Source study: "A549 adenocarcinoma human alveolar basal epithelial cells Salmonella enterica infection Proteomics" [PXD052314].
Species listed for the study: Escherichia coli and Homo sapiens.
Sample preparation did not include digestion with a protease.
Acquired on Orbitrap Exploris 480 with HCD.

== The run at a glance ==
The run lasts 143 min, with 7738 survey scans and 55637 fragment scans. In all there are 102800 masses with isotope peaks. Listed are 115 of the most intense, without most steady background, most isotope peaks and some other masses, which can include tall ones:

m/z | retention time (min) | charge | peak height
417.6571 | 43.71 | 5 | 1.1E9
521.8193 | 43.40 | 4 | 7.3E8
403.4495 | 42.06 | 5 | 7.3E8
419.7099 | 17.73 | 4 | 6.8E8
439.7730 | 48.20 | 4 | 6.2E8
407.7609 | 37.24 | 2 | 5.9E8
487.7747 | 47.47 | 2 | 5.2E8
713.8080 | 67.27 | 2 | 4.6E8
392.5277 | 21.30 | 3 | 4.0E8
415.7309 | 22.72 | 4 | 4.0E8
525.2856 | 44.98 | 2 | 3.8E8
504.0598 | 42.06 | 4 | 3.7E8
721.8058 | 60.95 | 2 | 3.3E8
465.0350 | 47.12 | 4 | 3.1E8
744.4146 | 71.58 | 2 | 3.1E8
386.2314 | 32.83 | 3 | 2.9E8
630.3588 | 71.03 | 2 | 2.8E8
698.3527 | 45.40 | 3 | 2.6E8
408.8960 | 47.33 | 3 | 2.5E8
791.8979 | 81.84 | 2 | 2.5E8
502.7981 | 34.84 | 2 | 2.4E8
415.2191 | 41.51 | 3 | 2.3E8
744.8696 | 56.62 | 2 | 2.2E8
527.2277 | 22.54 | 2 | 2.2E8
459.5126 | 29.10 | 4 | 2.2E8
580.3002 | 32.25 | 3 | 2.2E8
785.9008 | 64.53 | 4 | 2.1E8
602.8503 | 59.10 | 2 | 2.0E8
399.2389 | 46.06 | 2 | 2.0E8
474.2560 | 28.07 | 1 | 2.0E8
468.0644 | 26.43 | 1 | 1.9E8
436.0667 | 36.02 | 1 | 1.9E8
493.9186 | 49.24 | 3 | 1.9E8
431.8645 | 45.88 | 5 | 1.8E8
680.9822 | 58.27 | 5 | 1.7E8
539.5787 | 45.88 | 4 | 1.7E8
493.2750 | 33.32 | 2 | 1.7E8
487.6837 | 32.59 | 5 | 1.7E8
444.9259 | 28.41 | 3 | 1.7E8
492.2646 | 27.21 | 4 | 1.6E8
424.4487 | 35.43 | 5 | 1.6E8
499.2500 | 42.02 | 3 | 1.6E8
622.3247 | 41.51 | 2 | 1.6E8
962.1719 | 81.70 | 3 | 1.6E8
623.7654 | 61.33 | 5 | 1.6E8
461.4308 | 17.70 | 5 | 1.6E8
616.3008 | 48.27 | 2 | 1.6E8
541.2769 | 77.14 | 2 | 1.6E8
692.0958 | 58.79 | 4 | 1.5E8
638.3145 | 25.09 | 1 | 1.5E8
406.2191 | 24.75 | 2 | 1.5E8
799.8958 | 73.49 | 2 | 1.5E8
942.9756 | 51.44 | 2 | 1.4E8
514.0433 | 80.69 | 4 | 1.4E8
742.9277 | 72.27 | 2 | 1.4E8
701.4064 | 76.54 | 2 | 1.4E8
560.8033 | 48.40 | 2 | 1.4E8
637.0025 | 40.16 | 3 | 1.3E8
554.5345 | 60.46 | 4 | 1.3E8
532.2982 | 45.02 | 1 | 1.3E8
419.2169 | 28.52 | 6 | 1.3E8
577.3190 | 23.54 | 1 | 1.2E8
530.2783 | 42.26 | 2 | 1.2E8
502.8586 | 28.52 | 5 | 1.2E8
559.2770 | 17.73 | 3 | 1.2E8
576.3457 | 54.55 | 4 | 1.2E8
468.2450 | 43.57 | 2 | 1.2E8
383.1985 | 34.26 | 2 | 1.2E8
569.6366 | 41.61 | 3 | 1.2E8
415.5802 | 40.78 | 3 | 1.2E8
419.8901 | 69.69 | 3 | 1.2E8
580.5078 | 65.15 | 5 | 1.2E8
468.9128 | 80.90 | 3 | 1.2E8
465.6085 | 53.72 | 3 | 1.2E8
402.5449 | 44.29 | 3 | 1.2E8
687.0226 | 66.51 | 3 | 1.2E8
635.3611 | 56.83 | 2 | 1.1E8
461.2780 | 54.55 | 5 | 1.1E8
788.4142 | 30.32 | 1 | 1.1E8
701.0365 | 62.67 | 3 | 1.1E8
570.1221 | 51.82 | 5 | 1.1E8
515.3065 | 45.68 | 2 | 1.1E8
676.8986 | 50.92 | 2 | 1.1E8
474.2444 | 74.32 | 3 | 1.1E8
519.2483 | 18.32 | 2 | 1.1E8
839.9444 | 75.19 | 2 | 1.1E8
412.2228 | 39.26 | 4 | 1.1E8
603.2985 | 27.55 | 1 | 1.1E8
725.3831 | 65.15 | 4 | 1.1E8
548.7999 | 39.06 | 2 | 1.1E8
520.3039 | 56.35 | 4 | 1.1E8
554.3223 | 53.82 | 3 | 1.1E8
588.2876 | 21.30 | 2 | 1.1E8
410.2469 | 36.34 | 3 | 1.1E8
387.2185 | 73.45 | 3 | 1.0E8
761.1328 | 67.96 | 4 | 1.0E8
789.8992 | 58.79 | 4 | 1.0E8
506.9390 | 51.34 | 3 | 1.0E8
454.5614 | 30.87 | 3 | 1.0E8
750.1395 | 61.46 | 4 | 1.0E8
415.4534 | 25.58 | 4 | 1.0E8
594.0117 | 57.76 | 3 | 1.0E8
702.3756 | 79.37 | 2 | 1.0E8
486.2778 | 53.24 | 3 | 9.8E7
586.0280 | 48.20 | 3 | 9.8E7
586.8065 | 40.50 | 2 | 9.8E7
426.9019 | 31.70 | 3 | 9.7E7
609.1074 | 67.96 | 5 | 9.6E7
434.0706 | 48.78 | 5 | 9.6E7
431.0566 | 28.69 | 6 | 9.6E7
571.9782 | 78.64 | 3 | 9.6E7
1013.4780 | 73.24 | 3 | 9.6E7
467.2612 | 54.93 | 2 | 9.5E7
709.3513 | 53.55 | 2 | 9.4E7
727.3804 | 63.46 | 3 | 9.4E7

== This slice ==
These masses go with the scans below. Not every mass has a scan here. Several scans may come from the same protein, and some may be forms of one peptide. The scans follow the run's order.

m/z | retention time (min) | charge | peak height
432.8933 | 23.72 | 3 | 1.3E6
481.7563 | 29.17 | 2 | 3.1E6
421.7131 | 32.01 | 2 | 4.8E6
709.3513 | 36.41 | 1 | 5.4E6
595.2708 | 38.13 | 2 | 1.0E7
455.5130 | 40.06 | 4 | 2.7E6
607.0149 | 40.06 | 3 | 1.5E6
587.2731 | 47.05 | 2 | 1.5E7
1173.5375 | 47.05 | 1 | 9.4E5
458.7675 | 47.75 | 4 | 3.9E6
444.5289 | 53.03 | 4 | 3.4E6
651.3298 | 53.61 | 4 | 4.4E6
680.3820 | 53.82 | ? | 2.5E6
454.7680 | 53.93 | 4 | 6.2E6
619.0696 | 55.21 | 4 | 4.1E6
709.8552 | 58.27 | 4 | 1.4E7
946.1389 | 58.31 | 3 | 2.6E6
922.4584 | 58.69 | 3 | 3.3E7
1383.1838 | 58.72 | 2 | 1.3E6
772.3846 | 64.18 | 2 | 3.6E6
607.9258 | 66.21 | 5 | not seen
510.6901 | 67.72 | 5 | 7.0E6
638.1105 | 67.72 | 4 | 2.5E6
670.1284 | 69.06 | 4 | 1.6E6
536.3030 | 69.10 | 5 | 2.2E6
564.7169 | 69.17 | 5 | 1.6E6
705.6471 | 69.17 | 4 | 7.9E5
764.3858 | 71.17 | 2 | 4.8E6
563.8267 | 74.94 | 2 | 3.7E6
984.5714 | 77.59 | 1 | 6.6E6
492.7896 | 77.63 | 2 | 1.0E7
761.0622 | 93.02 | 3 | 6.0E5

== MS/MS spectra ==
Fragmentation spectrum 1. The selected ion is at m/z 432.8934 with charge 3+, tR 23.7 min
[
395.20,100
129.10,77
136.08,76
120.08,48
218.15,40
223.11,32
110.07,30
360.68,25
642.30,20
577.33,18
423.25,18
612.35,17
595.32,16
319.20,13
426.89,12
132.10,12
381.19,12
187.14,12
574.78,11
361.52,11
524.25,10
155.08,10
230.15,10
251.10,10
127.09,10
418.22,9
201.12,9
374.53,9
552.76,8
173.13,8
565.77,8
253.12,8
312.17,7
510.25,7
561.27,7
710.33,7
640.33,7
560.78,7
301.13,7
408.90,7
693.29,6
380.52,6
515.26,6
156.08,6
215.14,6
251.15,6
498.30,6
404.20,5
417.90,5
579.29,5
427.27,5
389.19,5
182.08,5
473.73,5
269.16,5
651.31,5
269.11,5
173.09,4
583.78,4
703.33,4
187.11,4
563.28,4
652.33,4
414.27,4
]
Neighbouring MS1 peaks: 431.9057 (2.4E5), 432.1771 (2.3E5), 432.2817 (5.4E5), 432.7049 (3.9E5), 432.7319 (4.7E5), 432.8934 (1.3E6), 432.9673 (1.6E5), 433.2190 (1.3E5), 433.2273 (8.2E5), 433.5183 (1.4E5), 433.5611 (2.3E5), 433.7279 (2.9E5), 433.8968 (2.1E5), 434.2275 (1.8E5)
Sequences that fit: {"(+42.01)-SRRYDSRTTI": "highly likely"}
Ion assignments: {"132.10": "y1+", "136.08": "immonium Y", "215.14": "y2-H2O+", "360.68": "b5++", "404.20": "b6++", "426.89": "parent-H2O+++", "473.73": "b7-NH3++", "524.25": "b8-NH3++", "574.78": "b9-NH3++", "577.33": "y5+", "703.33": "b5-NH3+"}

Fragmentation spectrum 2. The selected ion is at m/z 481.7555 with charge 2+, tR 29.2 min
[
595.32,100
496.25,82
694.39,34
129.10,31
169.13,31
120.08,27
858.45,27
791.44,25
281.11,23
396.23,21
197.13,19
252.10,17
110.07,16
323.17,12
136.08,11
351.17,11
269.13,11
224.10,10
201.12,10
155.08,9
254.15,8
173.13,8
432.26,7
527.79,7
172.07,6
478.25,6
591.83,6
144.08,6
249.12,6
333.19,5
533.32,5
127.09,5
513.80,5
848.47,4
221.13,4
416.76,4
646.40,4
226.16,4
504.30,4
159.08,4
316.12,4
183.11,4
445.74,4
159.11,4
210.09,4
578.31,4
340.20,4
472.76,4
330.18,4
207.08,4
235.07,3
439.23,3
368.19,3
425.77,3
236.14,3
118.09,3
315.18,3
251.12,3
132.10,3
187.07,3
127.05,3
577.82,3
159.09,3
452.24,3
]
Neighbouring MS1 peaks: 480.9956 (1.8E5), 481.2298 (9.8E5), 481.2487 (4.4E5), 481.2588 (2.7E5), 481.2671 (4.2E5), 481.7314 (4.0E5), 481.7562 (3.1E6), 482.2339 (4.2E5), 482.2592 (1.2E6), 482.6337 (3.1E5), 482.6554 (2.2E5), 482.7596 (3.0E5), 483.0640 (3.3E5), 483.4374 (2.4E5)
Sequences that fit: {"NGPVVGTRY": "almost certain"}
Ion assignments: {"127.09": "int. GP-CO", "136.08": "immonium Y", "144.08": "a2+", "155.08": "int. GP", "159.08": "int. GT", "169.13": "int. PV-CO", "172.07": "b2+", "197.13": "int. PV", "251.12": "b3-H2O+", "252.10": "b3-NH3+", "254.15": "int. GPV", "269.13": "b3+", "315.18": "int. GTR", "340.20": "a4+", "351.17": "b4-NH3+", "368.19": "b4+", "396.23": "y7++", "439.23": "y3+", "472.76": "parent-H2O++", "496.25": "y4+", "595.32": "y5+", "694.39": "y6+", "791.44": "y7+", "848.47": "y8+"}

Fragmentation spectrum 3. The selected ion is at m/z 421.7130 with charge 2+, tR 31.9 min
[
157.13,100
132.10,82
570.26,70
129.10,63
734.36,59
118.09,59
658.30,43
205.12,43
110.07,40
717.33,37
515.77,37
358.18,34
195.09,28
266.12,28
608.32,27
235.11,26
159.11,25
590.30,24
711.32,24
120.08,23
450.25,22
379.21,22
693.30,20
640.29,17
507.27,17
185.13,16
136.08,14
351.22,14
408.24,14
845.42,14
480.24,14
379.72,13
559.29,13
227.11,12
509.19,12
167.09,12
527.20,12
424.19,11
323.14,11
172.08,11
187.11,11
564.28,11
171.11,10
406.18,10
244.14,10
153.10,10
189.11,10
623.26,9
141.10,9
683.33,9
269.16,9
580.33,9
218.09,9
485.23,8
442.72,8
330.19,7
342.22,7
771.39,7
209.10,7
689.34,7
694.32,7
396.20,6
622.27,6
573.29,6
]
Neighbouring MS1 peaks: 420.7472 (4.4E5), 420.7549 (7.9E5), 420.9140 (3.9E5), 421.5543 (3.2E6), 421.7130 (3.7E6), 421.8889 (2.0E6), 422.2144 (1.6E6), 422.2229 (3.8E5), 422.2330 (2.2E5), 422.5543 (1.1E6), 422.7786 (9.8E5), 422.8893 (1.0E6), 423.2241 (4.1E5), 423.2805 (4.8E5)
Sequences that fit: {"AIGHAGTCL": "almost certain"}
Ion assignments: {"110.07": "immonium H", "132.10": "y1+", "157.13": "a2+", "185.13": "b2+", "235.11": "y2+", "266.12": "int. GHA", "323.14": "int. GHAG", "351.22": "a4+", "379.21": "b4+", "450.25": "b5+", "507.27": "b6+", "590.30": "b7-H2O+", "608.32": "b7+", "640.29": "y7-H2O+", "658.30": "y7+", "683.33": "a8+", "711.32": "b8+", "771.39": "y8+"}

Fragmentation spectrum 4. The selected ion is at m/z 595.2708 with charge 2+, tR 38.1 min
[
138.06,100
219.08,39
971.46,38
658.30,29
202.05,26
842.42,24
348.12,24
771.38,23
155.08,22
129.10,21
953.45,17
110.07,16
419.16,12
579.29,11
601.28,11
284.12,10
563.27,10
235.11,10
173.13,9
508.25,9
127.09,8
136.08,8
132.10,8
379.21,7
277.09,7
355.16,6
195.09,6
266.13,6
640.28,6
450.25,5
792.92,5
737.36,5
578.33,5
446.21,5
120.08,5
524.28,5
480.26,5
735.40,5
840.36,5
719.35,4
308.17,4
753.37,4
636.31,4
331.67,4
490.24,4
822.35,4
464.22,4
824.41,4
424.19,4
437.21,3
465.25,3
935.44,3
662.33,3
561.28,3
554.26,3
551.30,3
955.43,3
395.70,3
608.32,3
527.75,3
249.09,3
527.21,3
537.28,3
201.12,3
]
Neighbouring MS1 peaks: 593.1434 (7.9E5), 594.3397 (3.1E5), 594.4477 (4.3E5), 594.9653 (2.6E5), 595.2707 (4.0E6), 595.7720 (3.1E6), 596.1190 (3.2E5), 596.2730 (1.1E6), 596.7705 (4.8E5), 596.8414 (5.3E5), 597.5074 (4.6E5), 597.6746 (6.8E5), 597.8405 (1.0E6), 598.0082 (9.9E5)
Relative to scan 3, the neutral mass is about 347.12 Da heavier. The peaks in common include that scan's y1+, y2+, y7+ and y8+. Shifted by that mass: scan 3's b7+ to 955.43 (b10+ here).
Sequences that fit: {"AM(+15.99)EAIGHAGTCL": "almost certain"}
Ion assignments: {"110.07": "immonium H", "132.10": "y1+", "155.08": "b2-CH4SO+", "195.09": "int. GH", "219.08": "b2+", "235.11": "y2+", "249.09": "int. M(+15.99)E-CO", "266.13": "int. GHA", "277.09": "int. M(+15.99)E", "284.12": "b3-CH4SO+", "308.17": "int. IGH", "348.12": "b3+", "355.16": "b4-CH4SO+", "379.21": "int. AIGH", "419.16": "b4+", "464.22": "y5+", "563.27": "parent-CH4SO++", "601.28": "y6+", "640.28": "y7-H2O+", "658.30": "y7+", "662.33": "b7-CH4SO+", "753.37": "y8-H2O+", "771.38": "y8+", "824.41": "y9-H2O+", "842.42": "y9+", "953.45": "y10-H2O+", "955.43": "b10+", "971.46": "y10+"}

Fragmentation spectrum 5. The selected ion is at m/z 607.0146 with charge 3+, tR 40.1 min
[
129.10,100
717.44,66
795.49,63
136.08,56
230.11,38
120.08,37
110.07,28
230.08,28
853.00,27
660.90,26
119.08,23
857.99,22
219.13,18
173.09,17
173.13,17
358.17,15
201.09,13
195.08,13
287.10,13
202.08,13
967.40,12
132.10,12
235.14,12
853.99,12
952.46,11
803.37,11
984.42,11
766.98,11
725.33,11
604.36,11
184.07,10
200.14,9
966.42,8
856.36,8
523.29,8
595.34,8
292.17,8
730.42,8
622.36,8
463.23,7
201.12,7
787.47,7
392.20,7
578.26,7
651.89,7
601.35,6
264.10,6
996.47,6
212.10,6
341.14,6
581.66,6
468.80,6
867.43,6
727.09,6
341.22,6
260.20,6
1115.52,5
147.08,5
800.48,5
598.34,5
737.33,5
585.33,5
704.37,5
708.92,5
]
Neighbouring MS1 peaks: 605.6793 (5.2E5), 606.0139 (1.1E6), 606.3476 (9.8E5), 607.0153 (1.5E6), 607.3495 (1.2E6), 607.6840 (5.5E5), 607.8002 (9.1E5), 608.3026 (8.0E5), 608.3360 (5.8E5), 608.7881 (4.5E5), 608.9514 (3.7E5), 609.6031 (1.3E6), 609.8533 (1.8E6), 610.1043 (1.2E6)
Sequences that fit: {"NDGVLLAAERRNIHKL": "almost certain"}
Ion assignments: {"110.07": "immonium H", "132.10": "y1+", "202.08": "a2+", "230.08": "b2+", "260.20": "y2+", "287.10": "b3+", "468.80": "y7++", "595.34": "y10-H2O++", "598.34": "b11++", "601.35": "parent-NH3+++", "604.36": "y10++", "651.89": "y11-H2O++", "660.90": "y11++", "708.92": "y12-NH3++", "717.44": "y12++", "766.98": "y13++", "795.49": "y14++", "853.00": "y15++"}
Probable second peptide in the scan: TQQMFDAKNM, charge 2, m/z 607.27; its peaks: b2+ 230.11, y2+ 264.10, b3+ 358.17, y3+ 392.20, y4+ 463.23, y6+ 725.33

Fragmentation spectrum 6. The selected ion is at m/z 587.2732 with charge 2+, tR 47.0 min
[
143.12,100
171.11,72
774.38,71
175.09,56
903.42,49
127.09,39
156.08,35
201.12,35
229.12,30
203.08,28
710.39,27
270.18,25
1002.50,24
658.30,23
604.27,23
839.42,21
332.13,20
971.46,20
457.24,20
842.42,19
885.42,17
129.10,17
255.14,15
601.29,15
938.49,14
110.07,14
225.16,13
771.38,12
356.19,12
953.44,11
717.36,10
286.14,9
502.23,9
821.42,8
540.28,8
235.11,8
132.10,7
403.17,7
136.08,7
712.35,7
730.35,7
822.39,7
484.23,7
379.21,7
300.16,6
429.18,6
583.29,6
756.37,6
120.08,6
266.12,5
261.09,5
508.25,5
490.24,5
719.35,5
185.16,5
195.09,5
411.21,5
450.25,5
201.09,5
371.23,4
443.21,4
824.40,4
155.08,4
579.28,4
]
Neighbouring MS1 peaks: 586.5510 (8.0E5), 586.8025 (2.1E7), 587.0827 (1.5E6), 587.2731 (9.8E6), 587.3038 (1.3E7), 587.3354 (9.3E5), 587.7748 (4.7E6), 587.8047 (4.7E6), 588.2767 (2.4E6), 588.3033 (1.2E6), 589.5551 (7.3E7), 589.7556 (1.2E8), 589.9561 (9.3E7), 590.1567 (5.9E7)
Against scan 4, the neutral mass is about 16.00 Da lighter. The peaks in common include scan 4's y1+, y2+, y7+, y8+, y9+ and y10+. Shifted by that mass: that scan's b2+ to 203.08, b3+ to 332.13, b4+ to 403.17.
Sequences that fit: {"AMEAIGHAGTCL": "almost certain"}
Ion assignments: {"110.07": "immonium H", "132.10": "y1+", "175.09": "a2+", "203.08": "b2+", "235.11": "y2+", "266.12": "int. GHA", "332.13": "b3+", "379.21": "int. AIGH", "403.17": "b4+", "658.30": "y7+", "771.38": "y8+", "842.42": "y9+", "971.46": "y10+"}

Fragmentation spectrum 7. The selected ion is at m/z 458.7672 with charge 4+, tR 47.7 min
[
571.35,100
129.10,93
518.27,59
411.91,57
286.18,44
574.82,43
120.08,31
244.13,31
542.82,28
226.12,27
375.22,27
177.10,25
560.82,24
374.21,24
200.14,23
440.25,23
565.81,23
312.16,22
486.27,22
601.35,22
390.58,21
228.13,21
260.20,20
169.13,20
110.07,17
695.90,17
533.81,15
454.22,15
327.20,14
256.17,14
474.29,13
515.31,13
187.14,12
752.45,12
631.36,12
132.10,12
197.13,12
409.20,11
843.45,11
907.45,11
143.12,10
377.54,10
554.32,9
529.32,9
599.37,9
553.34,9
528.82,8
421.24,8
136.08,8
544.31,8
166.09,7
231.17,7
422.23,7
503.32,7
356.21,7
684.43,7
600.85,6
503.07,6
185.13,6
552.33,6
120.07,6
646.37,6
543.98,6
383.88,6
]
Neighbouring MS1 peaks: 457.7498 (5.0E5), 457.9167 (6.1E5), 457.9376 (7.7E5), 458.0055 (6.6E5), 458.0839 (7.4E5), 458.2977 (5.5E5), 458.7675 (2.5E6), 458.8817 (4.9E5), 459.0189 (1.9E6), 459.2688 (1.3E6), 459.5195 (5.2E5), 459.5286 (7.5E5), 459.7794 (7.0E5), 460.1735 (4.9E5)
Sequences that fit: {"GFKRM(+15.99)GVDKIIPVDKL": "almost certain"}
Ion assignments: {"120.08": "immonium F", "132.10": "y1+", "177.10": "a2+", "260.20": "y2+", "286.18": "y5++", "312.16": "int. PVD", "375.22": "y3+", "421.24": "b11+++", "440.25": "int. PVDK", "454.22": "b8++", "474.29": "y4+", "518.27": "b9++", "553.34": "y5-H2O+", "554.32": "y5-NH3+", "565.81": "b10-H2O++", "571.35": "y5+", "574.82": "b10++", "631.36": "b11++", "684.43": "y6+", "843.45": "b8-CH4SO+", "907.45": "b8+"}

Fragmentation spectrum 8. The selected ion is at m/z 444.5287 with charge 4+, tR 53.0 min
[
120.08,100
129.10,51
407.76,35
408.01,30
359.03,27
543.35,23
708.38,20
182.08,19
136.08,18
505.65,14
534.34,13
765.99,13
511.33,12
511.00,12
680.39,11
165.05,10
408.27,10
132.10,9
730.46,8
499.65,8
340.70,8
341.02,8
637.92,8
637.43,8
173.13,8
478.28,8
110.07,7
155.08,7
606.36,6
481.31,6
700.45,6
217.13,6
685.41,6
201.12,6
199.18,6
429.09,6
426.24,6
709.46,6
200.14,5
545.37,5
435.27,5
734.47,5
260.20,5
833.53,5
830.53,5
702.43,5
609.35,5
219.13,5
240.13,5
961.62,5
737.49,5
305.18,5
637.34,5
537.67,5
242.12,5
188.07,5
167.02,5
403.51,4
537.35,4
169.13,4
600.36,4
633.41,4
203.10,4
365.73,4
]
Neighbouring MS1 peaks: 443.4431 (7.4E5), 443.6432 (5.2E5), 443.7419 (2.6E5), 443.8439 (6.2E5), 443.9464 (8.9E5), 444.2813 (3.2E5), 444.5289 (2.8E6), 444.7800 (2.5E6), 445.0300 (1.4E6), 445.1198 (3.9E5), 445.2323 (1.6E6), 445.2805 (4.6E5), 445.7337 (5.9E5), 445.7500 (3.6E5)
Sequences that fit: {"FPGSIALKKVKFQAKL": "almost certain"}
Ion assignments: {"120.08": "immonium F", "132.10": "y1+", "217.13": "a2+", "242.12": "int. PGS", "260.20": "y2+", "407.76": "y15++++", "408.01": "y15++++ isotope", "426.24": "int. PGSIA", "481.31": "y8++", "511.00": "y14+++", "511.33": "y14+++ isotope", "543.35": "y15+++", "545.37": "y9++", "606.36": "y5+", "637.43": "y11++", "637.92": "y11++ isotope", "734.47": "y6+", "737.49": "y13++", "765.99": "y14++", "833.53": "y7+", "961.62": "y8+"}

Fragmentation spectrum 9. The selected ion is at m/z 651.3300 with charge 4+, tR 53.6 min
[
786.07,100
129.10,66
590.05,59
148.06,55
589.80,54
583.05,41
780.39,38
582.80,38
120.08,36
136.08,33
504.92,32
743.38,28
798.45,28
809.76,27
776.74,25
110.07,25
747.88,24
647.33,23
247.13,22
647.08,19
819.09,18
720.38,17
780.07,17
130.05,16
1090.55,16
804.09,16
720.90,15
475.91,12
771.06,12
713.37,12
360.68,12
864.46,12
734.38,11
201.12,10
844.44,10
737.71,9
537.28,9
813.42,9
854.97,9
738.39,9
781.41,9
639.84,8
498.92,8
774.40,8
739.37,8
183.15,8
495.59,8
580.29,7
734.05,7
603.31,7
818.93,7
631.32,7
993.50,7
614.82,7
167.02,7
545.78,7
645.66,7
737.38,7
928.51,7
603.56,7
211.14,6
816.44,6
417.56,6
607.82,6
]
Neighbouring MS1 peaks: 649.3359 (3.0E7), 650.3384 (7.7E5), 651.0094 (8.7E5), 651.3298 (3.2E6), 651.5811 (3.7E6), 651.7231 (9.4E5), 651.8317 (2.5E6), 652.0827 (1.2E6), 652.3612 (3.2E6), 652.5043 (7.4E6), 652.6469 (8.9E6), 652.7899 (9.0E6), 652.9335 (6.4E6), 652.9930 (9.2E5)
Sequences that fit: {"(+42.01)-SRRYDSRTTIFSPEGRLYQVE": "almost certain"}
Ion assignments: {"120.08": "immonium F", "130.05": "b1+", "136.08": "immonium Y", "148.06": "y1+", "247.13": "y2+", "360.68": "b5++", "475.91": "b11+++", "504.92": "b12+++", "537.28": "b13+++", "545.78": "y9++", "580.29": "b14+++", "631.32": "b10-NH3++", "639.84": "b10++", "647.08": "parent-NH3++++", "647.33": "parent-NH3++++ isotope", "713.37": "b11++", "743.38": "b18+++", "747.88": "b12-H2O++", "786.07": "b19+++", "819.09": "b20+++", "864.46": "y7+", "993.50": "y8+", "1090.55": "y9+"}

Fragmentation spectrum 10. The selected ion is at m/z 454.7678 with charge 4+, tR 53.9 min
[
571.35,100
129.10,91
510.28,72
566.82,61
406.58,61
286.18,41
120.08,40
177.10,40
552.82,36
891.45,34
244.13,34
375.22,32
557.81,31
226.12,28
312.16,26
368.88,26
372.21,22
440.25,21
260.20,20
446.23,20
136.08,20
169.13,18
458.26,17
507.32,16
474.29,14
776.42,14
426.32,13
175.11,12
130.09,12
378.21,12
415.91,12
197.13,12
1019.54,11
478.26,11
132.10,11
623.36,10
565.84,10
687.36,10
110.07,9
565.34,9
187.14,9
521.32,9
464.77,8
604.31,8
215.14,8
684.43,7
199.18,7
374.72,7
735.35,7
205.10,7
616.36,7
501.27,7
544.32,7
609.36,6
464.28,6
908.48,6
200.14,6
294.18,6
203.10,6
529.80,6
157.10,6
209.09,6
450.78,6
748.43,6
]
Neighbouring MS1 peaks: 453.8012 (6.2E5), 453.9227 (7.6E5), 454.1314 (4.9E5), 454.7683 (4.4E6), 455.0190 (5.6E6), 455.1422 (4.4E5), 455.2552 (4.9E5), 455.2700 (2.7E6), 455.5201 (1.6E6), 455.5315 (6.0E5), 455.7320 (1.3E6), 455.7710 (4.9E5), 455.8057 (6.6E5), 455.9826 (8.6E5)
Compared with scan 7, this peptide measures about 16.00 Da lighter. Shared peaks include scan 7's y1+, y2+, y3+, y4+, y5+, y5++ and y6+. Shifted by that mass, divided by the ion's charge: that scan's b8+ to 891.45, b8++ to 446.23, b9++ to 510.28, b10++ to 566.82, b11++ to 623.36.
Sequences that fit: {"GFKRMGVDKIIPVDKL": "almost certain"}
Ion assignments: {"120.08": "immonium F", "129.10": "int. GV-CO", "132.10": "y1+", "157.10": "int. GV", "169.13": "int. PV-CO", "177.10": "a2+", "197.13": "int. PV", "205.10": "b2+", "244.13": "int. DK", "260.20": "y2+", "286.18": "y5++", "312.16": "int. PVD", "375.22": "y3+", "378.21": "b10+++", "415.91": "b11+++", "440.25": "int. PVDK", "446.23": "b8++", "474.29": "y4+", "501.27": "b9-H2O++", "510.28": "b9++", "557.81": "b10-H2O++", "566.82": "b10++", "571.35": "y5+", "623.36": "b11++", "684.43": "y6+", "748.43": "a7+", "776.42": "b7+", "891.45": "b8+", "1019.54": "b9+"}

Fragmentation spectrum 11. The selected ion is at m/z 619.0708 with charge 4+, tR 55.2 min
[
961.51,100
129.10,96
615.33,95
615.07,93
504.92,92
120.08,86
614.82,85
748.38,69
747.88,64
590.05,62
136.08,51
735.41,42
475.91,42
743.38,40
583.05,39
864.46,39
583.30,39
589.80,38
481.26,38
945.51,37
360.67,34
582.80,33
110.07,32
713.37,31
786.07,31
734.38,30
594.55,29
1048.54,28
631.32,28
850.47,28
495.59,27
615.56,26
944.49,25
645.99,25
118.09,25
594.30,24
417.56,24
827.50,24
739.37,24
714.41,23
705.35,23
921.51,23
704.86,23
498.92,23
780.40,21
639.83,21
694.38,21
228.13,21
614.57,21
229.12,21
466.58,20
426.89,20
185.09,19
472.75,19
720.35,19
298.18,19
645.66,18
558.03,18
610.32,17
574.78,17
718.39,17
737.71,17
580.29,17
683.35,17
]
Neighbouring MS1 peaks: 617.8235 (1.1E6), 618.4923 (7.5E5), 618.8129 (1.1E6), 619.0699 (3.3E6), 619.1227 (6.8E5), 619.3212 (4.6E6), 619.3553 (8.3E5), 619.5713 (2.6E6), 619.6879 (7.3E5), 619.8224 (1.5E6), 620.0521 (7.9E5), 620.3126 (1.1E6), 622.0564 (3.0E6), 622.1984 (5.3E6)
Relative to scan 9, this peptide measures about 129.04 Da lighter. Shared peaks include that scan's b5++, b10++, b11++, b11+++, b12+++, b14+++, b18+++ and b19+++. Shifted by that mass, divided by the ion's charge: that scan's y7+ to 735.41 (y6+ here), y8+ to 864.46 (y7+ here), y9+ to 961.51 (y8+ here), y9++ to 481.26 (y8++ here).
Sequences that fit: {"(+42.01)-SRRYDSRTTIFSPEGRLYQV": "highly likely"}
Ion assignments: {"118.09": "y1+", "120.08": "immonium F", "136.08": "immonium Y", "185.09": "int. SP", "228.13": "y2-H2O+", "229.12": "y2-NH3+", "360.67": "b5++", "426.89": "b10+++", "472.75": "y8-NH3++", "475.91": "b11+++", "481.26": "y8++", "504.92": "b12+++", "574.78": "b9-NH3++", "580.29": "b14+++", "589.80": "y10-NH3++", "614.57": "parent-H2O++++", "614.82": "parent-NH3++++", "615.07": "parent-NH3++++ isotope", "631.32": "b10-NH3++", "639.83": "b10++", "704.86": "b11-NH3++", "705.35": "b11-NH3++ isotope", "713.37": "b11++", "718.39": "y6-NH3+", "735.41": "y6+", "743.38": "b18+++", "747.88": "b12-H2O++", "748.38": "b12-NH3++", "786.07": "b19+++", "864.46": "y7+", "944.49": "y8-NH3+", "961.51": "y8+", "1048.54": "y9+"}

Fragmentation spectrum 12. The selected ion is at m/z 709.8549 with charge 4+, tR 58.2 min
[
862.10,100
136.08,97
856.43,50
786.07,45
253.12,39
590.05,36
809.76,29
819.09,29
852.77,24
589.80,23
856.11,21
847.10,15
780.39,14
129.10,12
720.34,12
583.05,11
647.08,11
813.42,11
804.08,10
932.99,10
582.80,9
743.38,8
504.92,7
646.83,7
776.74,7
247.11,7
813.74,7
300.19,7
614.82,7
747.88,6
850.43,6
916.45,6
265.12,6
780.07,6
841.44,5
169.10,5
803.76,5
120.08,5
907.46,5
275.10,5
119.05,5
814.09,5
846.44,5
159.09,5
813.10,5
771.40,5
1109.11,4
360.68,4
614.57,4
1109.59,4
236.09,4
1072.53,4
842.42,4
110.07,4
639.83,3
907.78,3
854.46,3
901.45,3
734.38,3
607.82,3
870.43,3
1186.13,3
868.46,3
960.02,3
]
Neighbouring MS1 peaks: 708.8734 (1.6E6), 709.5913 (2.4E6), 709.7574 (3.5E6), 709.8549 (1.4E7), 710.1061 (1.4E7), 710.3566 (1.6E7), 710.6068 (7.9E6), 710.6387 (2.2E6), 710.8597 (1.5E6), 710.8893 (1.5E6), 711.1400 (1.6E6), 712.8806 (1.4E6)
Compared with scan 9, the neutral mass is about 234.10 Da heavier. Recurring here: that scan's b5++, b10++, b12+++, b18+++, b19+++ and b20+++.
Sequences that fit: {"(+42.01)-SRRYDSRTTIFSPEGRLYQVEYA": "highly likely"}
Ion assignments: {"120.08": "immonium F", "136.08": "immonium Y", "253.12": "y2+", "360.68": "b5++", "504.92": "b12+++", "639.83": "b10++", "720.34": "b5+", "743.38": "b18+++", "747.88": "b12-H2O++", "786.07": "b19+++", "819.09": "b20+++", "862.10": "b21+++", "916.45": "b22+++"}

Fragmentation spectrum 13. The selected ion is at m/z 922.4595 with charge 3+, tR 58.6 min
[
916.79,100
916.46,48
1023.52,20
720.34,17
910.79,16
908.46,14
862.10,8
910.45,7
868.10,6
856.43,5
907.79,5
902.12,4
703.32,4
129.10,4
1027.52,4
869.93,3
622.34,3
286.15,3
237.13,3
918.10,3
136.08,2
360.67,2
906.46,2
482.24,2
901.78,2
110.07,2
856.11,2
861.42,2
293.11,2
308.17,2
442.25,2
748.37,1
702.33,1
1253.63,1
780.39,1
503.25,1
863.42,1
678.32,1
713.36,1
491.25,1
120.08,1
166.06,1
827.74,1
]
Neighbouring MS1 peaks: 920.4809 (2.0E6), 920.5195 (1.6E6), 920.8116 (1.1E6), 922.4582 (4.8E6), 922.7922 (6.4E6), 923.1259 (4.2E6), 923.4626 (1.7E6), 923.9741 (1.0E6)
Relative to scan 9, this peptide measures about 163.07 Da heavier. Recurring here: that scan's b5++ and b11++. Shifted by that mass: scan 9's y7+ to 1027.52 (y8+ here), y9+ to 1253.63 (y10+ here).
Sequences that fit: {"(+42.01)-SRRYDSRTTIFSPEGRLYQVEY": "highly likely"}
Ion assignments: {"120.08": "immonium F", "136.08": "immonium Y", "286.15": "b2+", "293.11": "y2-H2O+", "360.67": "b5++", "442.25": "b3+", "482.24": "b7++", "702.33": "b5-H2O+", "703.32": "b5-NH3+", "713.36": "b11++", "720.34": "b5+", "748.37": "b12-NH3++", "861.42": "b14-NH3++", "869.93": "b14++", "916.46": "parent-H2O+++", "916.79": "parent-NH3+++", "1023.52": "y17++", "1027.52": "y8+", "1253.63": "y10+"}

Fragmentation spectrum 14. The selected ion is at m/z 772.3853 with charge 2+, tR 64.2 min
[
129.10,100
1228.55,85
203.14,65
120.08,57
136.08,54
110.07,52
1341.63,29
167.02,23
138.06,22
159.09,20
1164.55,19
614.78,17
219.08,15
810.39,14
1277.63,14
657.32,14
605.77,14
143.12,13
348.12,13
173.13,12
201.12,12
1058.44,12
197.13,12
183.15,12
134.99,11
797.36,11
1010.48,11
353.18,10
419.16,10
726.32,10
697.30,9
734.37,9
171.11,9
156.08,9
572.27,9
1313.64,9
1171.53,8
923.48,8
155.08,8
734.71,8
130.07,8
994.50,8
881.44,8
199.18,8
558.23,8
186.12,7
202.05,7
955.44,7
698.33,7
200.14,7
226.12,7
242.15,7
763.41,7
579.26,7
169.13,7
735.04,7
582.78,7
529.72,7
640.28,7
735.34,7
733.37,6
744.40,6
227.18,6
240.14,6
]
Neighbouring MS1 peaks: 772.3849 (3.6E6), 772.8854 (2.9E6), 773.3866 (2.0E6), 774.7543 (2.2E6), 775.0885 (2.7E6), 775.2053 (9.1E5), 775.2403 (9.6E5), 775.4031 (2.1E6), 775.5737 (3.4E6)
Relative to scan 4, this peptide measures about 354.23 Da heavier. Recurring here: scan 4's b2+, b3+, b4+ and b10+.
Sequences that fit: {"AM(+15.99)EAIGHAGTCLGILA": "almost certain"}
Ion assignments: {"110.07": "immonium H", "155.08": "b2-CH4SO+", "203.14": "y2+", "219.08": "b2+", "242.15": "int. AIG", "348.12": "b3+", "419.16": "b4+", "529.72": "b11++", "605.77": "b13-H2O++", "614.78": "b13++", "726.32": "b7+", "733.37": "b8-CH4SO+", "797.36": "b8+", "955.44": "b10+", "1058.44": "b11+", "1164.55": "b13-CH4SO+", "1171.53": "b12+", "1228.55": "b13+", "1277.63": "b14-CH4SO+", "1313.64": "a14+", "1341.63": "b14+"}

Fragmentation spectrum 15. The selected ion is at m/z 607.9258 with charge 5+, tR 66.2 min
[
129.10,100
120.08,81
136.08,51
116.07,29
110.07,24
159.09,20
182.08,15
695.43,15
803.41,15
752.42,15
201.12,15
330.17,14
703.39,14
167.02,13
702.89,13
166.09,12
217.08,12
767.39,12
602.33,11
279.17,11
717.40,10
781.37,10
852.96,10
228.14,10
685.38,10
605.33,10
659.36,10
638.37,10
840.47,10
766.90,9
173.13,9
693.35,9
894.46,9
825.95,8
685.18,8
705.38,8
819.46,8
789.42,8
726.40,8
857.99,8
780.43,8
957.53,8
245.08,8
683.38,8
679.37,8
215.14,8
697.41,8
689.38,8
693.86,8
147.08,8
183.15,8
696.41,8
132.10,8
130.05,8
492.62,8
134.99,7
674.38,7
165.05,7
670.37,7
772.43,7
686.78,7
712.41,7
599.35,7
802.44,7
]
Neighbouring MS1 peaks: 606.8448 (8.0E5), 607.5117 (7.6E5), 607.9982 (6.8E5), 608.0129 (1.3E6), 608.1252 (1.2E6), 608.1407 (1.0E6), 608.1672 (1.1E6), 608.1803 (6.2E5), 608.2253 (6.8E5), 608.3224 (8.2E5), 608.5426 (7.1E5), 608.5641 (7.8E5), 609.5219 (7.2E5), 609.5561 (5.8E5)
Sequences that fit: {"ERRNIHKLLDEVFFSEKIYKLNED": "highly likely"}
Ion assignments: {"110.07": "immonium H", "120.08": "immonium F", "136.08": "immonium Y", "245.08": "y2-H2O+", "638.37": "b10++", "693.35": "y11++", "702.89": "b11++", "703.39": "b11++ isotope", "752.42": "b12++", "766.90": "y12++", "781.37": "y6+", "789.42": "b6-NH3+", "825.95": "b13++", "894.46": "y7+"}

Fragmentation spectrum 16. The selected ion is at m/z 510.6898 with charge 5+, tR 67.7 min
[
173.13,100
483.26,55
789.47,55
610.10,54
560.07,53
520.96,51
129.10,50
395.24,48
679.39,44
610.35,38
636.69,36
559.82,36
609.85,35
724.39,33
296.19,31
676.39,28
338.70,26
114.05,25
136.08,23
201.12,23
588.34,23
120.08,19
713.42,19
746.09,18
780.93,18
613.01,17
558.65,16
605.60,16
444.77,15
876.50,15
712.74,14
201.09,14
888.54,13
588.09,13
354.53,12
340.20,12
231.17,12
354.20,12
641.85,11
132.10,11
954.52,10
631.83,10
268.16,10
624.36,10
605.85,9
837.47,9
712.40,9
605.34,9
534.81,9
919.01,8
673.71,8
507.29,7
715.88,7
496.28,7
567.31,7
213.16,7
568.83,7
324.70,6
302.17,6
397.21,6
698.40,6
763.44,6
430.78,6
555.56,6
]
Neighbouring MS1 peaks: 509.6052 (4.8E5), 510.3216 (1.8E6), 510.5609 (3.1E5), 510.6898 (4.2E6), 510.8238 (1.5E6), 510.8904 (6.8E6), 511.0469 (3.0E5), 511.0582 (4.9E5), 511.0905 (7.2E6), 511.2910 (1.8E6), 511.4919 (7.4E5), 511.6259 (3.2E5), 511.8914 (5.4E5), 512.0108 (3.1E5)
Sequences that fit: {"(+42.01)-ASLTVKAYLLGKEDAAREIRRF": "almost certain"}
Ion assignments: {"114.05": "b1+", "120.08": "immonium F", "136.08": "immonium Y", "173.13": "int. SL-CO", "201.09": "b2+", "201.12": "int. SL", "296.19": "y4++", "302.17": "int. SLT", "340.20": "y8+++", "397.21": "b4-H2O+", "483.26": "y12+++", "496.28": "b5-H2O+", "507.29": "parent-NH3^5", "520.96": "y13+++", "558.65": "y14+++", "567.31": "y9++", "613.01": "y15+++", "631.83": "y10++", "636.69": "y16+++", "679.39": "y17+++", "712.40": "y18+++", "712.74": "y18+++ isotope", "713.42": "b7+", "715.88": "y12-NH3++", "724.39": "y12++", "746.09": "y19+++", "780.93": "y13++", "919.01": "y15++", "954.52": "y16++"}

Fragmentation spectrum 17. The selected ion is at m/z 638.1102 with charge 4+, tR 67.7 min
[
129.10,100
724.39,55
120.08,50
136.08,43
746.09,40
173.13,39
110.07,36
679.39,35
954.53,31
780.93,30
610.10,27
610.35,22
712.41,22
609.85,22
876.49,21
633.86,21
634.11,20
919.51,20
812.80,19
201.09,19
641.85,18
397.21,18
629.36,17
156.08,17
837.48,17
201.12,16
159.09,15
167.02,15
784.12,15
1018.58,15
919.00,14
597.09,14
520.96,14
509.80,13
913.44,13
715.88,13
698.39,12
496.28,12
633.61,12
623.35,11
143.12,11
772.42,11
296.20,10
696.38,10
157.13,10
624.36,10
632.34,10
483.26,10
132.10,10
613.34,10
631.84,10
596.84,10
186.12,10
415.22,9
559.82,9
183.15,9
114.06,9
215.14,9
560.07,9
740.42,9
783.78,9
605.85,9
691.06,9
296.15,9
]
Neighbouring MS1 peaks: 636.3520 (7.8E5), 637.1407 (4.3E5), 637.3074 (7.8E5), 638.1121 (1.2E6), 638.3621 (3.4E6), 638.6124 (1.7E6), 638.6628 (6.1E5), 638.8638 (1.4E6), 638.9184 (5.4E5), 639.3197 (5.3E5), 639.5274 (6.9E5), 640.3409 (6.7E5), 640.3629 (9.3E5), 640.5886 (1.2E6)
Same neutral mass as scan 16, at another charge and at about the same time. Recurring here: scan 16's y12+++, y13++, y13+++, y15++, y16++, y17+++, y18+++ and y19+++.
Sequences that fit: {"(+42.01)-ASLTVKAYLLGKEDAAREIRRF": "almost certain"}
Ion assignments: {"114.06": "b1+", "120.08": "immonium F", "136.08": "immonium Y", "173.13": "int. SL-CO", "186.12": "int. GK", "201.09": "b2+", "201.12": "int. SL", "215.14": "int. LT", "397.21": "b4-H2O+", "415.22": "b4+", "483.26": "y12+++", "496.28": "b5-H2O+", "509.80": "y8++", "520.96": "y13+++", "559.82": "y19++++", "560.07": "y19++++ isotope", "609.85": "y21++++", "610.10": "y21++++ isotope", "610.35": "y21++++ 2nd isotope", "631.84": "y10++", "632.34": "y10++ isotope", "633.61": "parent-H2O++++", "633.86": "parent-NH3++++", "634.11": "parent-NH3++++ isotope", "679.39": "y17+++", "712.41": "y18+++", "715.88": "y12-NH3++", "724.39": "y12++", "746.09": "y19+++", "772.42": "y13-NH3++", "780.93": "y13++", "783.78": "y20+++", "812.80": "y21+++", "837.48": "y14++", "876.49": "b8+", "919.00": "y15++", "954.53": "y16++"}

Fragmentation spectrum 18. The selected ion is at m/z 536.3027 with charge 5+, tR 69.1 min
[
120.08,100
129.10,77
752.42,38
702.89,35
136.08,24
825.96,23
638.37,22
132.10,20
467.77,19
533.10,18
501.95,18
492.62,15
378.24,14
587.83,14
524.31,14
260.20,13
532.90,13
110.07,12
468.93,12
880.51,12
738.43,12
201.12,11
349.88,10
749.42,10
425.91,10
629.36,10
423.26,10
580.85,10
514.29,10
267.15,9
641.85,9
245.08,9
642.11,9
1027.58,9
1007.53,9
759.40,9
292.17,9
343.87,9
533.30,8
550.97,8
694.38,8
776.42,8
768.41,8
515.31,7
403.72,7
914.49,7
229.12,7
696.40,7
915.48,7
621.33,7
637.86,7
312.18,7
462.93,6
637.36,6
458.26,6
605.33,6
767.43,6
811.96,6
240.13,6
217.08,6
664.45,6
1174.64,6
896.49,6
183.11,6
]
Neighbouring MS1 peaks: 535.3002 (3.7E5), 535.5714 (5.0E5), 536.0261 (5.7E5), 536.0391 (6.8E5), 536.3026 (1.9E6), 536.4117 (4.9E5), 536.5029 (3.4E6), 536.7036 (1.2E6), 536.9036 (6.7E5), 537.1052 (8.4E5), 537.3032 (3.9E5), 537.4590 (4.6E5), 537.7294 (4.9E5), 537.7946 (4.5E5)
Against scan 15, this peptide measures about 358.12 Da lighter. Recurring here: scan 15's b10++, b11++, b12++ and b13++. Shifted by that mass, divided by the ion's charge: that scan's y6+ to 423.26 (y3+ here), y11++ to 514.29 (y8++ here), y12++ to 587.83 (y9++ here).
Sequences that fit: {"ERRNIHKLLDEVFFSEKIYKL": "almost certain"}
Ion assignments: {"110.07": "immonium H", "120.08": "immonium F", "132.10": "y1+", "136.08": "immonium Y", "201.12": "int. LD-CO", "217.08": "int. SE", "229.12": "int. LD", "245.08": "int. DE", "260.20": "y2+", "292.17": "int. YK", "312.18": "b7+++", "349.88": "b8+++", "403.72": "b6++", "423.26": "y3+", "425.91": "b10+++", "458.26": "int. SEKI", "467.77": "b7++", "468.93": "b11+++", "501.95": "b12+++", "514.29": "y8++", "515.31": "b8-H2O++", "524.31": "b8++", "532.90": "parent-NH3^5", "533.10": "parent-NH3^5 isotope", "533.30": "parent-NH3^5 2nd isotope", "550.97": "b13+++", "580.85": "b9++", "587.83": "y9++", "637.36": "y10++", "637.86": "y10++ isotope", "638.37": "b10++", "664.45": "y5+", "694.38": "b11-NH3++", "702.89": "b11++", "752.42": "b12++", "759.40": "y12++", "825.96": "b13++", "880.51": "y7+", "1007.53": "b16++", "1027.58": "y8+", "1174.64": "y9+"}

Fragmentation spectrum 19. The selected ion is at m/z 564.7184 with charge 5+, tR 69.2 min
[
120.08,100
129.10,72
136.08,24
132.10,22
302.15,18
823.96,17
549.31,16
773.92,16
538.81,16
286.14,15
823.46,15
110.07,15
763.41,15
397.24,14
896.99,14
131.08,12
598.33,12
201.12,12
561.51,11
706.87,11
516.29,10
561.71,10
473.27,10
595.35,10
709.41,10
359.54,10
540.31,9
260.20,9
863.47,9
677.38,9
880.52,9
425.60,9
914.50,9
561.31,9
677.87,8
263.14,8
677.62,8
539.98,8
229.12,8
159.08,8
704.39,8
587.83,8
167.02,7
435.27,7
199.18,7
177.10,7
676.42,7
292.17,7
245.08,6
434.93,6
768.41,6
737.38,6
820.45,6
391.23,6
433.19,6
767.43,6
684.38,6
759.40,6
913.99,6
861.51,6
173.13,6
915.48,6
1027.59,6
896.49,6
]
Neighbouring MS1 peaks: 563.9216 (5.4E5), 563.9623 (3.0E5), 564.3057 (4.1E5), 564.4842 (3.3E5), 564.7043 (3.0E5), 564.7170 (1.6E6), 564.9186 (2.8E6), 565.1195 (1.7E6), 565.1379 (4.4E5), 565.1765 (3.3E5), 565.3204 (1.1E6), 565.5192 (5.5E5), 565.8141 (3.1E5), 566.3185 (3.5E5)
Against scan 18, this peptide measures about 142.08 Da heavier. Recurring here: that scan's y1+, y2+, y7+, y8+, y9++ and y12++. Shifted by that mass, divided by the ion's charge: scan 18's b7++ to 538.81 (b9++ here), b7+++ to 359.54 (b9+++ here), b8++ to 595.35 (b10++ here), b8+++ to 397.24 (b10+++ here), b10++ to 709.41 (b12++ here).
Sequences that fit: {"AAERRNIHKLLDEVFFSEKIYKL": "highly likely"}
Ion assignments: {"110.07": "immonium H", "120.08": "immonium F", "132.10": "y1+", "136.08": "immonium Y", "201.12": "int. LD-CO", "229.12": "int. LD", "245.08": "int. DE", "260.20": "y2+", "292.17": "int. YK", "359.54": "b9+++", "397.24": "b10+++", "434.93": "b11+++", "435.27": "b11+++ isotope", "473.27": "b12+++", "516.29": "b13+++", "538.81": "b9++", "549.31": "b14+++", "561.31": "parent-NH3^5", "561.51": "parent-NH3^5 isotope", "561.71": "parent-NH3^5 2nd isotope", "587.83": "y9++", "595.35": "b10++", "598.33": "b15+++", "709.41": "b12++", "759.40": "y12++", "773.92": "b13++", "823.46": "b14++", "823.96": "b14++ isotope", "880.52": "y7+", "896.99": "b15++", "1027.59": "y8+"}

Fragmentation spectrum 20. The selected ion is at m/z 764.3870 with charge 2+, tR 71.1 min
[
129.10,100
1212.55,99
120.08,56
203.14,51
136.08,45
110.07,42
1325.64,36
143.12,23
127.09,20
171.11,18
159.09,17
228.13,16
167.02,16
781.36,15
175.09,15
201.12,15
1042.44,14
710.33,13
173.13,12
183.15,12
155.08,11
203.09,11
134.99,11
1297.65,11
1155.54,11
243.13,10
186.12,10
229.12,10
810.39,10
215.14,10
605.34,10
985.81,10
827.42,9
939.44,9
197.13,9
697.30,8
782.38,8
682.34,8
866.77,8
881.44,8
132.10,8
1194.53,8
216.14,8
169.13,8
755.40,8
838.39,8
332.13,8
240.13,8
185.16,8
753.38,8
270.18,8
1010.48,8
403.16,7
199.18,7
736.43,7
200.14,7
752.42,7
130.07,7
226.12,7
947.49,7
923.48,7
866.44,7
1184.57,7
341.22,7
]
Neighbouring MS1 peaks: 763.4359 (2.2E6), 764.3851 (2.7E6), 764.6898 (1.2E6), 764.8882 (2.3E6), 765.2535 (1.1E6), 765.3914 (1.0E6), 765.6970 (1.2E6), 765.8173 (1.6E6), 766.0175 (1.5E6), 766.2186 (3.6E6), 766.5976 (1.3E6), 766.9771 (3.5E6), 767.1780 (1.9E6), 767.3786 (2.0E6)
Relative to scan 14, this peptide measures about 16.00 Da lighter. Shared peaks include that scan's y2+. Shifted by that mass: that scan's b2+ to 203.09, b3+ to 332.13, b4+ to 403.16, b7+ to 710.33, b8+ to 781.36.
Sequences that fit: {"AMEAIGHAGTCLGILA": "almost certain"}
Ion assignments: {"110.07": "immonium H", "175.09": "a2+", "203.09": "b2+", "203.14": "y2+", "332.13": "b3+", "403.16": "b4+", "682.34": "a7+", "710.33": "b7+", "781.36": "b8+", "810.39": "a9+", "838.39": "b9+", "939.44": "b10+", "1042.44": "b11+", "1155.54": "b12+", "1194.53": "b13-H2O+", "1212.55": "b13+", "1297.65": "a14+", "1325.64": "b14+"}

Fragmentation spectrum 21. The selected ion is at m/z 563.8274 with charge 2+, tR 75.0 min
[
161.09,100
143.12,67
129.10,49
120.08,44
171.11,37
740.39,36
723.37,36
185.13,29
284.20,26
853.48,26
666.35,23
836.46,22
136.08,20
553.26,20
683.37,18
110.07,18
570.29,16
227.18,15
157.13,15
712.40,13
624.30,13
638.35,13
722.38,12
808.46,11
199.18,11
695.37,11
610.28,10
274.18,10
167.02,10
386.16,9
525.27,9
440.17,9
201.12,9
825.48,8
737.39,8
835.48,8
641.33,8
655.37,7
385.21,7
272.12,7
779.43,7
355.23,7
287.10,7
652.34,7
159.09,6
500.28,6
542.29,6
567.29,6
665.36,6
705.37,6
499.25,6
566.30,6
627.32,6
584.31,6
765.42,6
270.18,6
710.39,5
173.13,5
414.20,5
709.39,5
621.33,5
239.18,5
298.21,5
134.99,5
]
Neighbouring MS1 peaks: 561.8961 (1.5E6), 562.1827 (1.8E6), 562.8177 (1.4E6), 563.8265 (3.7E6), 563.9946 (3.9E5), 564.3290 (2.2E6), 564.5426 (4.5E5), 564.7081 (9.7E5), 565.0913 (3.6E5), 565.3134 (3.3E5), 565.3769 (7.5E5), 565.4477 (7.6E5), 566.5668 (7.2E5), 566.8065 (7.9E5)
Sequences that fit: {"GILANDGVLLAA": "almost certain"}
Ion assignments: {"143.12": "a2+", "157.13": "int. LA-CO", "161.09": "y2+", "171.11": "b2+", "185.13": "int. LA", "199.18": "int. IL-CO", "227.18": "int. IL", "270.18": "int. GVL", "272.12": "int. DGV", "274.18": "y3+", "284.20": "b3+", "287.10": "int. NDG", "298.21": "int. ILA", "355.23": "b4+", "385.21": "int. DGVL", "414.20": "int. LAND", "566.30": "b6-H2O+", "624.30": "b7-NH3+", "641.33": "b7+", "712.40": "a8+", "722.38": "b8-H2O+", "723.37": "b8-NH3+", "740.39": "b8+", "825.48": "a9+", "835.48": "b9-H2O+", "836.46": "b9-NH3+", "853.48": "b9+"}

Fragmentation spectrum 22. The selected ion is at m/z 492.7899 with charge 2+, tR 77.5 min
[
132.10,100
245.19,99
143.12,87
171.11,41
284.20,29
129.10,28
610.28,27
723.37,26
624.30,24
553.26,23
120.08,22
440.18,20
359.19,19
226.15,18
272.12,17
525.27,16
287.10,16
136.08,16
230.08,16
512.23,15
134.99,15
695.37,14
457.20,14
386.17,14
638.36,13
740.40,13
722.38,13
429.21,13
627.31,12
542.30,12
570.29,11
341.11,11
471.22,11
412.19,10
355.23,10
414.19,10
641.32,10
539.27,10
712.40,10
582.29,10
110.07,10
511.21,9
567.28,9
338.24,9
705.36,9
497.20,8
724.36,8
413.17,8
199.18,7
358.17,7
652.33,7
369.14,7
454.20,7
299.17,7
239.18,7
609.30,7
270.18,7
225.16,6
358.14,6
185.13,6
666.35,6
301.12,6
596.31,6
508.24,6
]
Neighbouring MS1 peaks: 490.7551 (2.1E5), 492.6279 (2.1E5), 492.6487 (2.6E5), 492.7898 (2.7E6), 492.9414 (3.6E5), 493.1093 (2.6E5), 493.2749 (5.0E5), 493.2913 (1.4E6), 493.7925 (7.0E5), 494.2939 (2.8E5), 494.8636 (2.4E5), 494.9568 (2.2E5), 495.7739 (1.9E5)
Compared with scan 21, this peptide measures about 142.08 Da lighter. Recurring here: scan 21's b2+, b3+, b4+, b7+ and b8+. Shifted by that mass: scan 21's y3+ to 132.10 (y1+ here).
Sequences that fit: {"GILANDGVLL": "highly likely"}
Ion assignments: {"132.10": "y1+", "143.12": "a2+", "171.11": "b2+", "185.13": "int. LA", "230.08": "int. ND", "245.19": "y2+", "270.18": "int. GVL", "272.12": "int. DGV", "284.20": "b3+", "287.10": "int. NDG", "299.17": "int. LAN", "301.12": "int. AND", "355.23": "b4+", "358.14": "int. ANDG", "386.17": "int. NDGV", "624.30": "b7-NH3+", "641.32": "b7+", "712.40": "a8+", "722.38": "b8-H2O+", "723.37": "b8-NH3+", "740.40": "b8+"}

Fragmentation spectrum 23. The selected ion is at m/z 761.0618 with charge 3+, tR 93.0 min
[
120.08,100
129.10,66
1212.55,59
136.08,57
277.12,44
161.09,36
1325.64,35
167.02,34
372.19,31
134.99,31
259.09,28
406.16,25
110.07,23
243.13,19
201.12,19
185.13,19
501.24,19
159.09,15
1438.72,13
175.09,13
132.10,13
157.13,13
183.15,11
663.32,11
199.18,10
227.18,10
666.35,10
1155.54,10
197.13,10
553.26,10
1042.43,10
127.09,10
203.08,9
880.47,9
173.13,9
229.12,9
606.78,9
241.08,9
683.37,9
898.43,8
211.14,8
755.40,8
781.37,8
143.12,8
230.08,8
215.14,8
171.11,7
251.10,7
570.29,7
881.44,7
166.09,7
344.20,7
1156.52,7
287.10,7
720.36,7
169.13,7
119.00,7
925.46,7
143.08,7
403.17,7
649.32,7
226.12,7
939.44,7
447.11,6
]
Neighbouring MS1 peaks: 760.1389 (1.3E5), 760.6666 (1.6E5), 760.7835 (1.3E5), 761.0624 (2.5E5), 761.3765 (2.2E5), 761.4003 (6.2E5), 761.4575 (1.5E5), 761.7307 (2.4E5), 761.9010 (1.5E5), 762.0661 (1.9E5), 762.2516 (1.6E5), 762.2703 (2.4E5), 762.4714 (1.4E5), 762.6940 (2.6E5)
Relative to scan 20, this peptide measures about 753.40 Da heavier. The peaks in common include that scan's b2+, b4+, b8+, b10+, b12+, b13+ and b14+.
Sequences that fit: {"AMEAIGHAGTCLGILANDGVLLAA": "highly likely"}
Ion assignments: {"110.07": "immonium H", "143.08": "y2-H2O+", "161.09": "y2+", "175.09": "a2+", "203.08": "b2+", "287.10": "int. NDG", "403.17": "b4+", "606.78": "b13++", "663.32": "b14++", "781.37": "b8+", "898.43": "b19++", "939.44": "b10+", "1155.54": "b12+", "1212.55": "b13+", "1325.64": "b14+", "1438.72": "b15+"}

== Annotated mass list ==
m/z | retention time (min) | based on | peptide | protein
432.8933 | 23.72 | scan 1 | (+42.01)-SRRYDSRTTI | PSMA4
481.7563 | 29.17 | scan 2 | NGPVVGTRY | SQSTM1
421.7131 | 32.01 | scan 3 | AIGHAGTCL | PSMA4
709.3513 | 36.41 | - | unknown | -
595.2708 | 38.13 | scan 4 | AM(+15.99)EAIGHAGTCL | PSMA4
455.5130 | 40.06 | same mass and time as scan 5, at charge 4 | NDGVLLAAERRNIHKL | PSMA4
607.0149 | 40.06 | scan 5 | NDGVLLAAERRNIHKL | PSMA4
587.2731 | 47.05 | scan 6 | AMEAIGHAGTCL | PSMA4
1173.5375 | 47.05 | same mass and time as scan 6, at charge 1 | AMEAIGHAGTCL | PSMA4
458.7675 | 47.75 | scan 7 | GFKRM(+15.99)GVDKIIPVDKL | MAPRE1
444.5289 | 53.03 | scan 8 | FPGSIALKKVKFQAKL | MAPRE1
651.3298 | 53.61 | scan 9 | (+42.01)-SRRYDSRTTIFSPEGRLYQVE | PSMA4
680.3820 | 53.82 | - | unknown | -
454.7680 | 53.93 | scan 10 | GFKRMGVDKIIPVDKL | MAPRE1
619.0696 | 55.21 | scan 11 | (+42.01)-SRRYDSRTTIFSPEGRLYQV | PSMA4
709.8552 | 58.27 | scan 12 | (+42.01)-SRRYDSRTTIFSPEGRLYQVEYA | PSMA4
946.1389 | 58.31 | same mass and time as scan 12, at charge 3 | (+42.01)-SRRYDSRTTIFSPEGRLYQVEYA | PSMA4
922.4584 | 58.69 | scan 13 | (+42.01)-SRRYDSRTTIFSPEGRLYQVEY | PSMA4
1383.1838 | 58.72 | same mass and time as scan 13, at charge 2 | (+42.01)-SRRYDSRTTIFSPEGRLYQVEY | PSMA4
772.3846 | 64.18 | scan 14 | AM(+15.99)EAIGHAGTCLGILA | PSMA4
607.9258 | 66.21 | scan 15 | ERRNIHKLLDEVFFSEKIYKLNED | PSMA4
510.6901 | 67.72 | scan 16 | (+42.01)-ASLTVKAYLLGKEDAAREIRRF | SQSTM1
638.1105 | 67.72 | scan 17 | (+42.01)-ASLTVKAYLLGKEDAAREIRRF | SQSTM1
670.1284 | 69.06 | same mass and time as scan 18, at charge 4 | ERRNIHKLLDEVFFSEKIYKL | PSMA4
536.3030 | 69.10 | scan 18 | ERRNIHKLLDEVFFSEKIYKL | PSMA4
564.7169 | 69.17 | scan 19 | AAERRNIHKLLDEVFFSEKIYKL | PSMA4
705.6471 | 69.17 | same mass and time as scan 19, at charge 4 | AAERRNIHKLLDEVFFSEKIYKL | PSMA4
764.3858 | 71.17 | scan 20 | AMEAIGHAGTCLGILA | PSMA4
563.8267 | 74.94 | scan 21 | GILANDGVLLAA | PSMA4
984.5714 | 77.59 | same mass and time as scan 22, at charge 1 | GILANDGVLL | PSMA4
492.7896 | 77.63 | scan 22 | GILANDGVLL | PSMA4
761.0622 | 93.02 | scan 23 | AMEAIGHAGTCLGILANDGVLLAA | PSMA4

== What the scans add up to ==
- Scans 1, 3, 4, 5, 6, 9, 11, 12, 13, 14, 15, 18, 19, 20, 21, 22 and 23: 15 peptides of Proteasome subunit alpha type-4 (PSMA4, P25789). These scans cover residues 2-71 of its 261 residues.
- Scans 2, 16 and 17: 2 peptides of Sequestosome-1 (SQSTM1, Q13501). These scans cover residues 2-23 and 132-140 of its 440 residues.
- Scans 7, 8 and 10: 2 peptides of Microtubule-associated protein RP/EB family member 1 (MAPRE1, Q15691). These scans cover residues 52-67 and 81-96 of its 268 residues.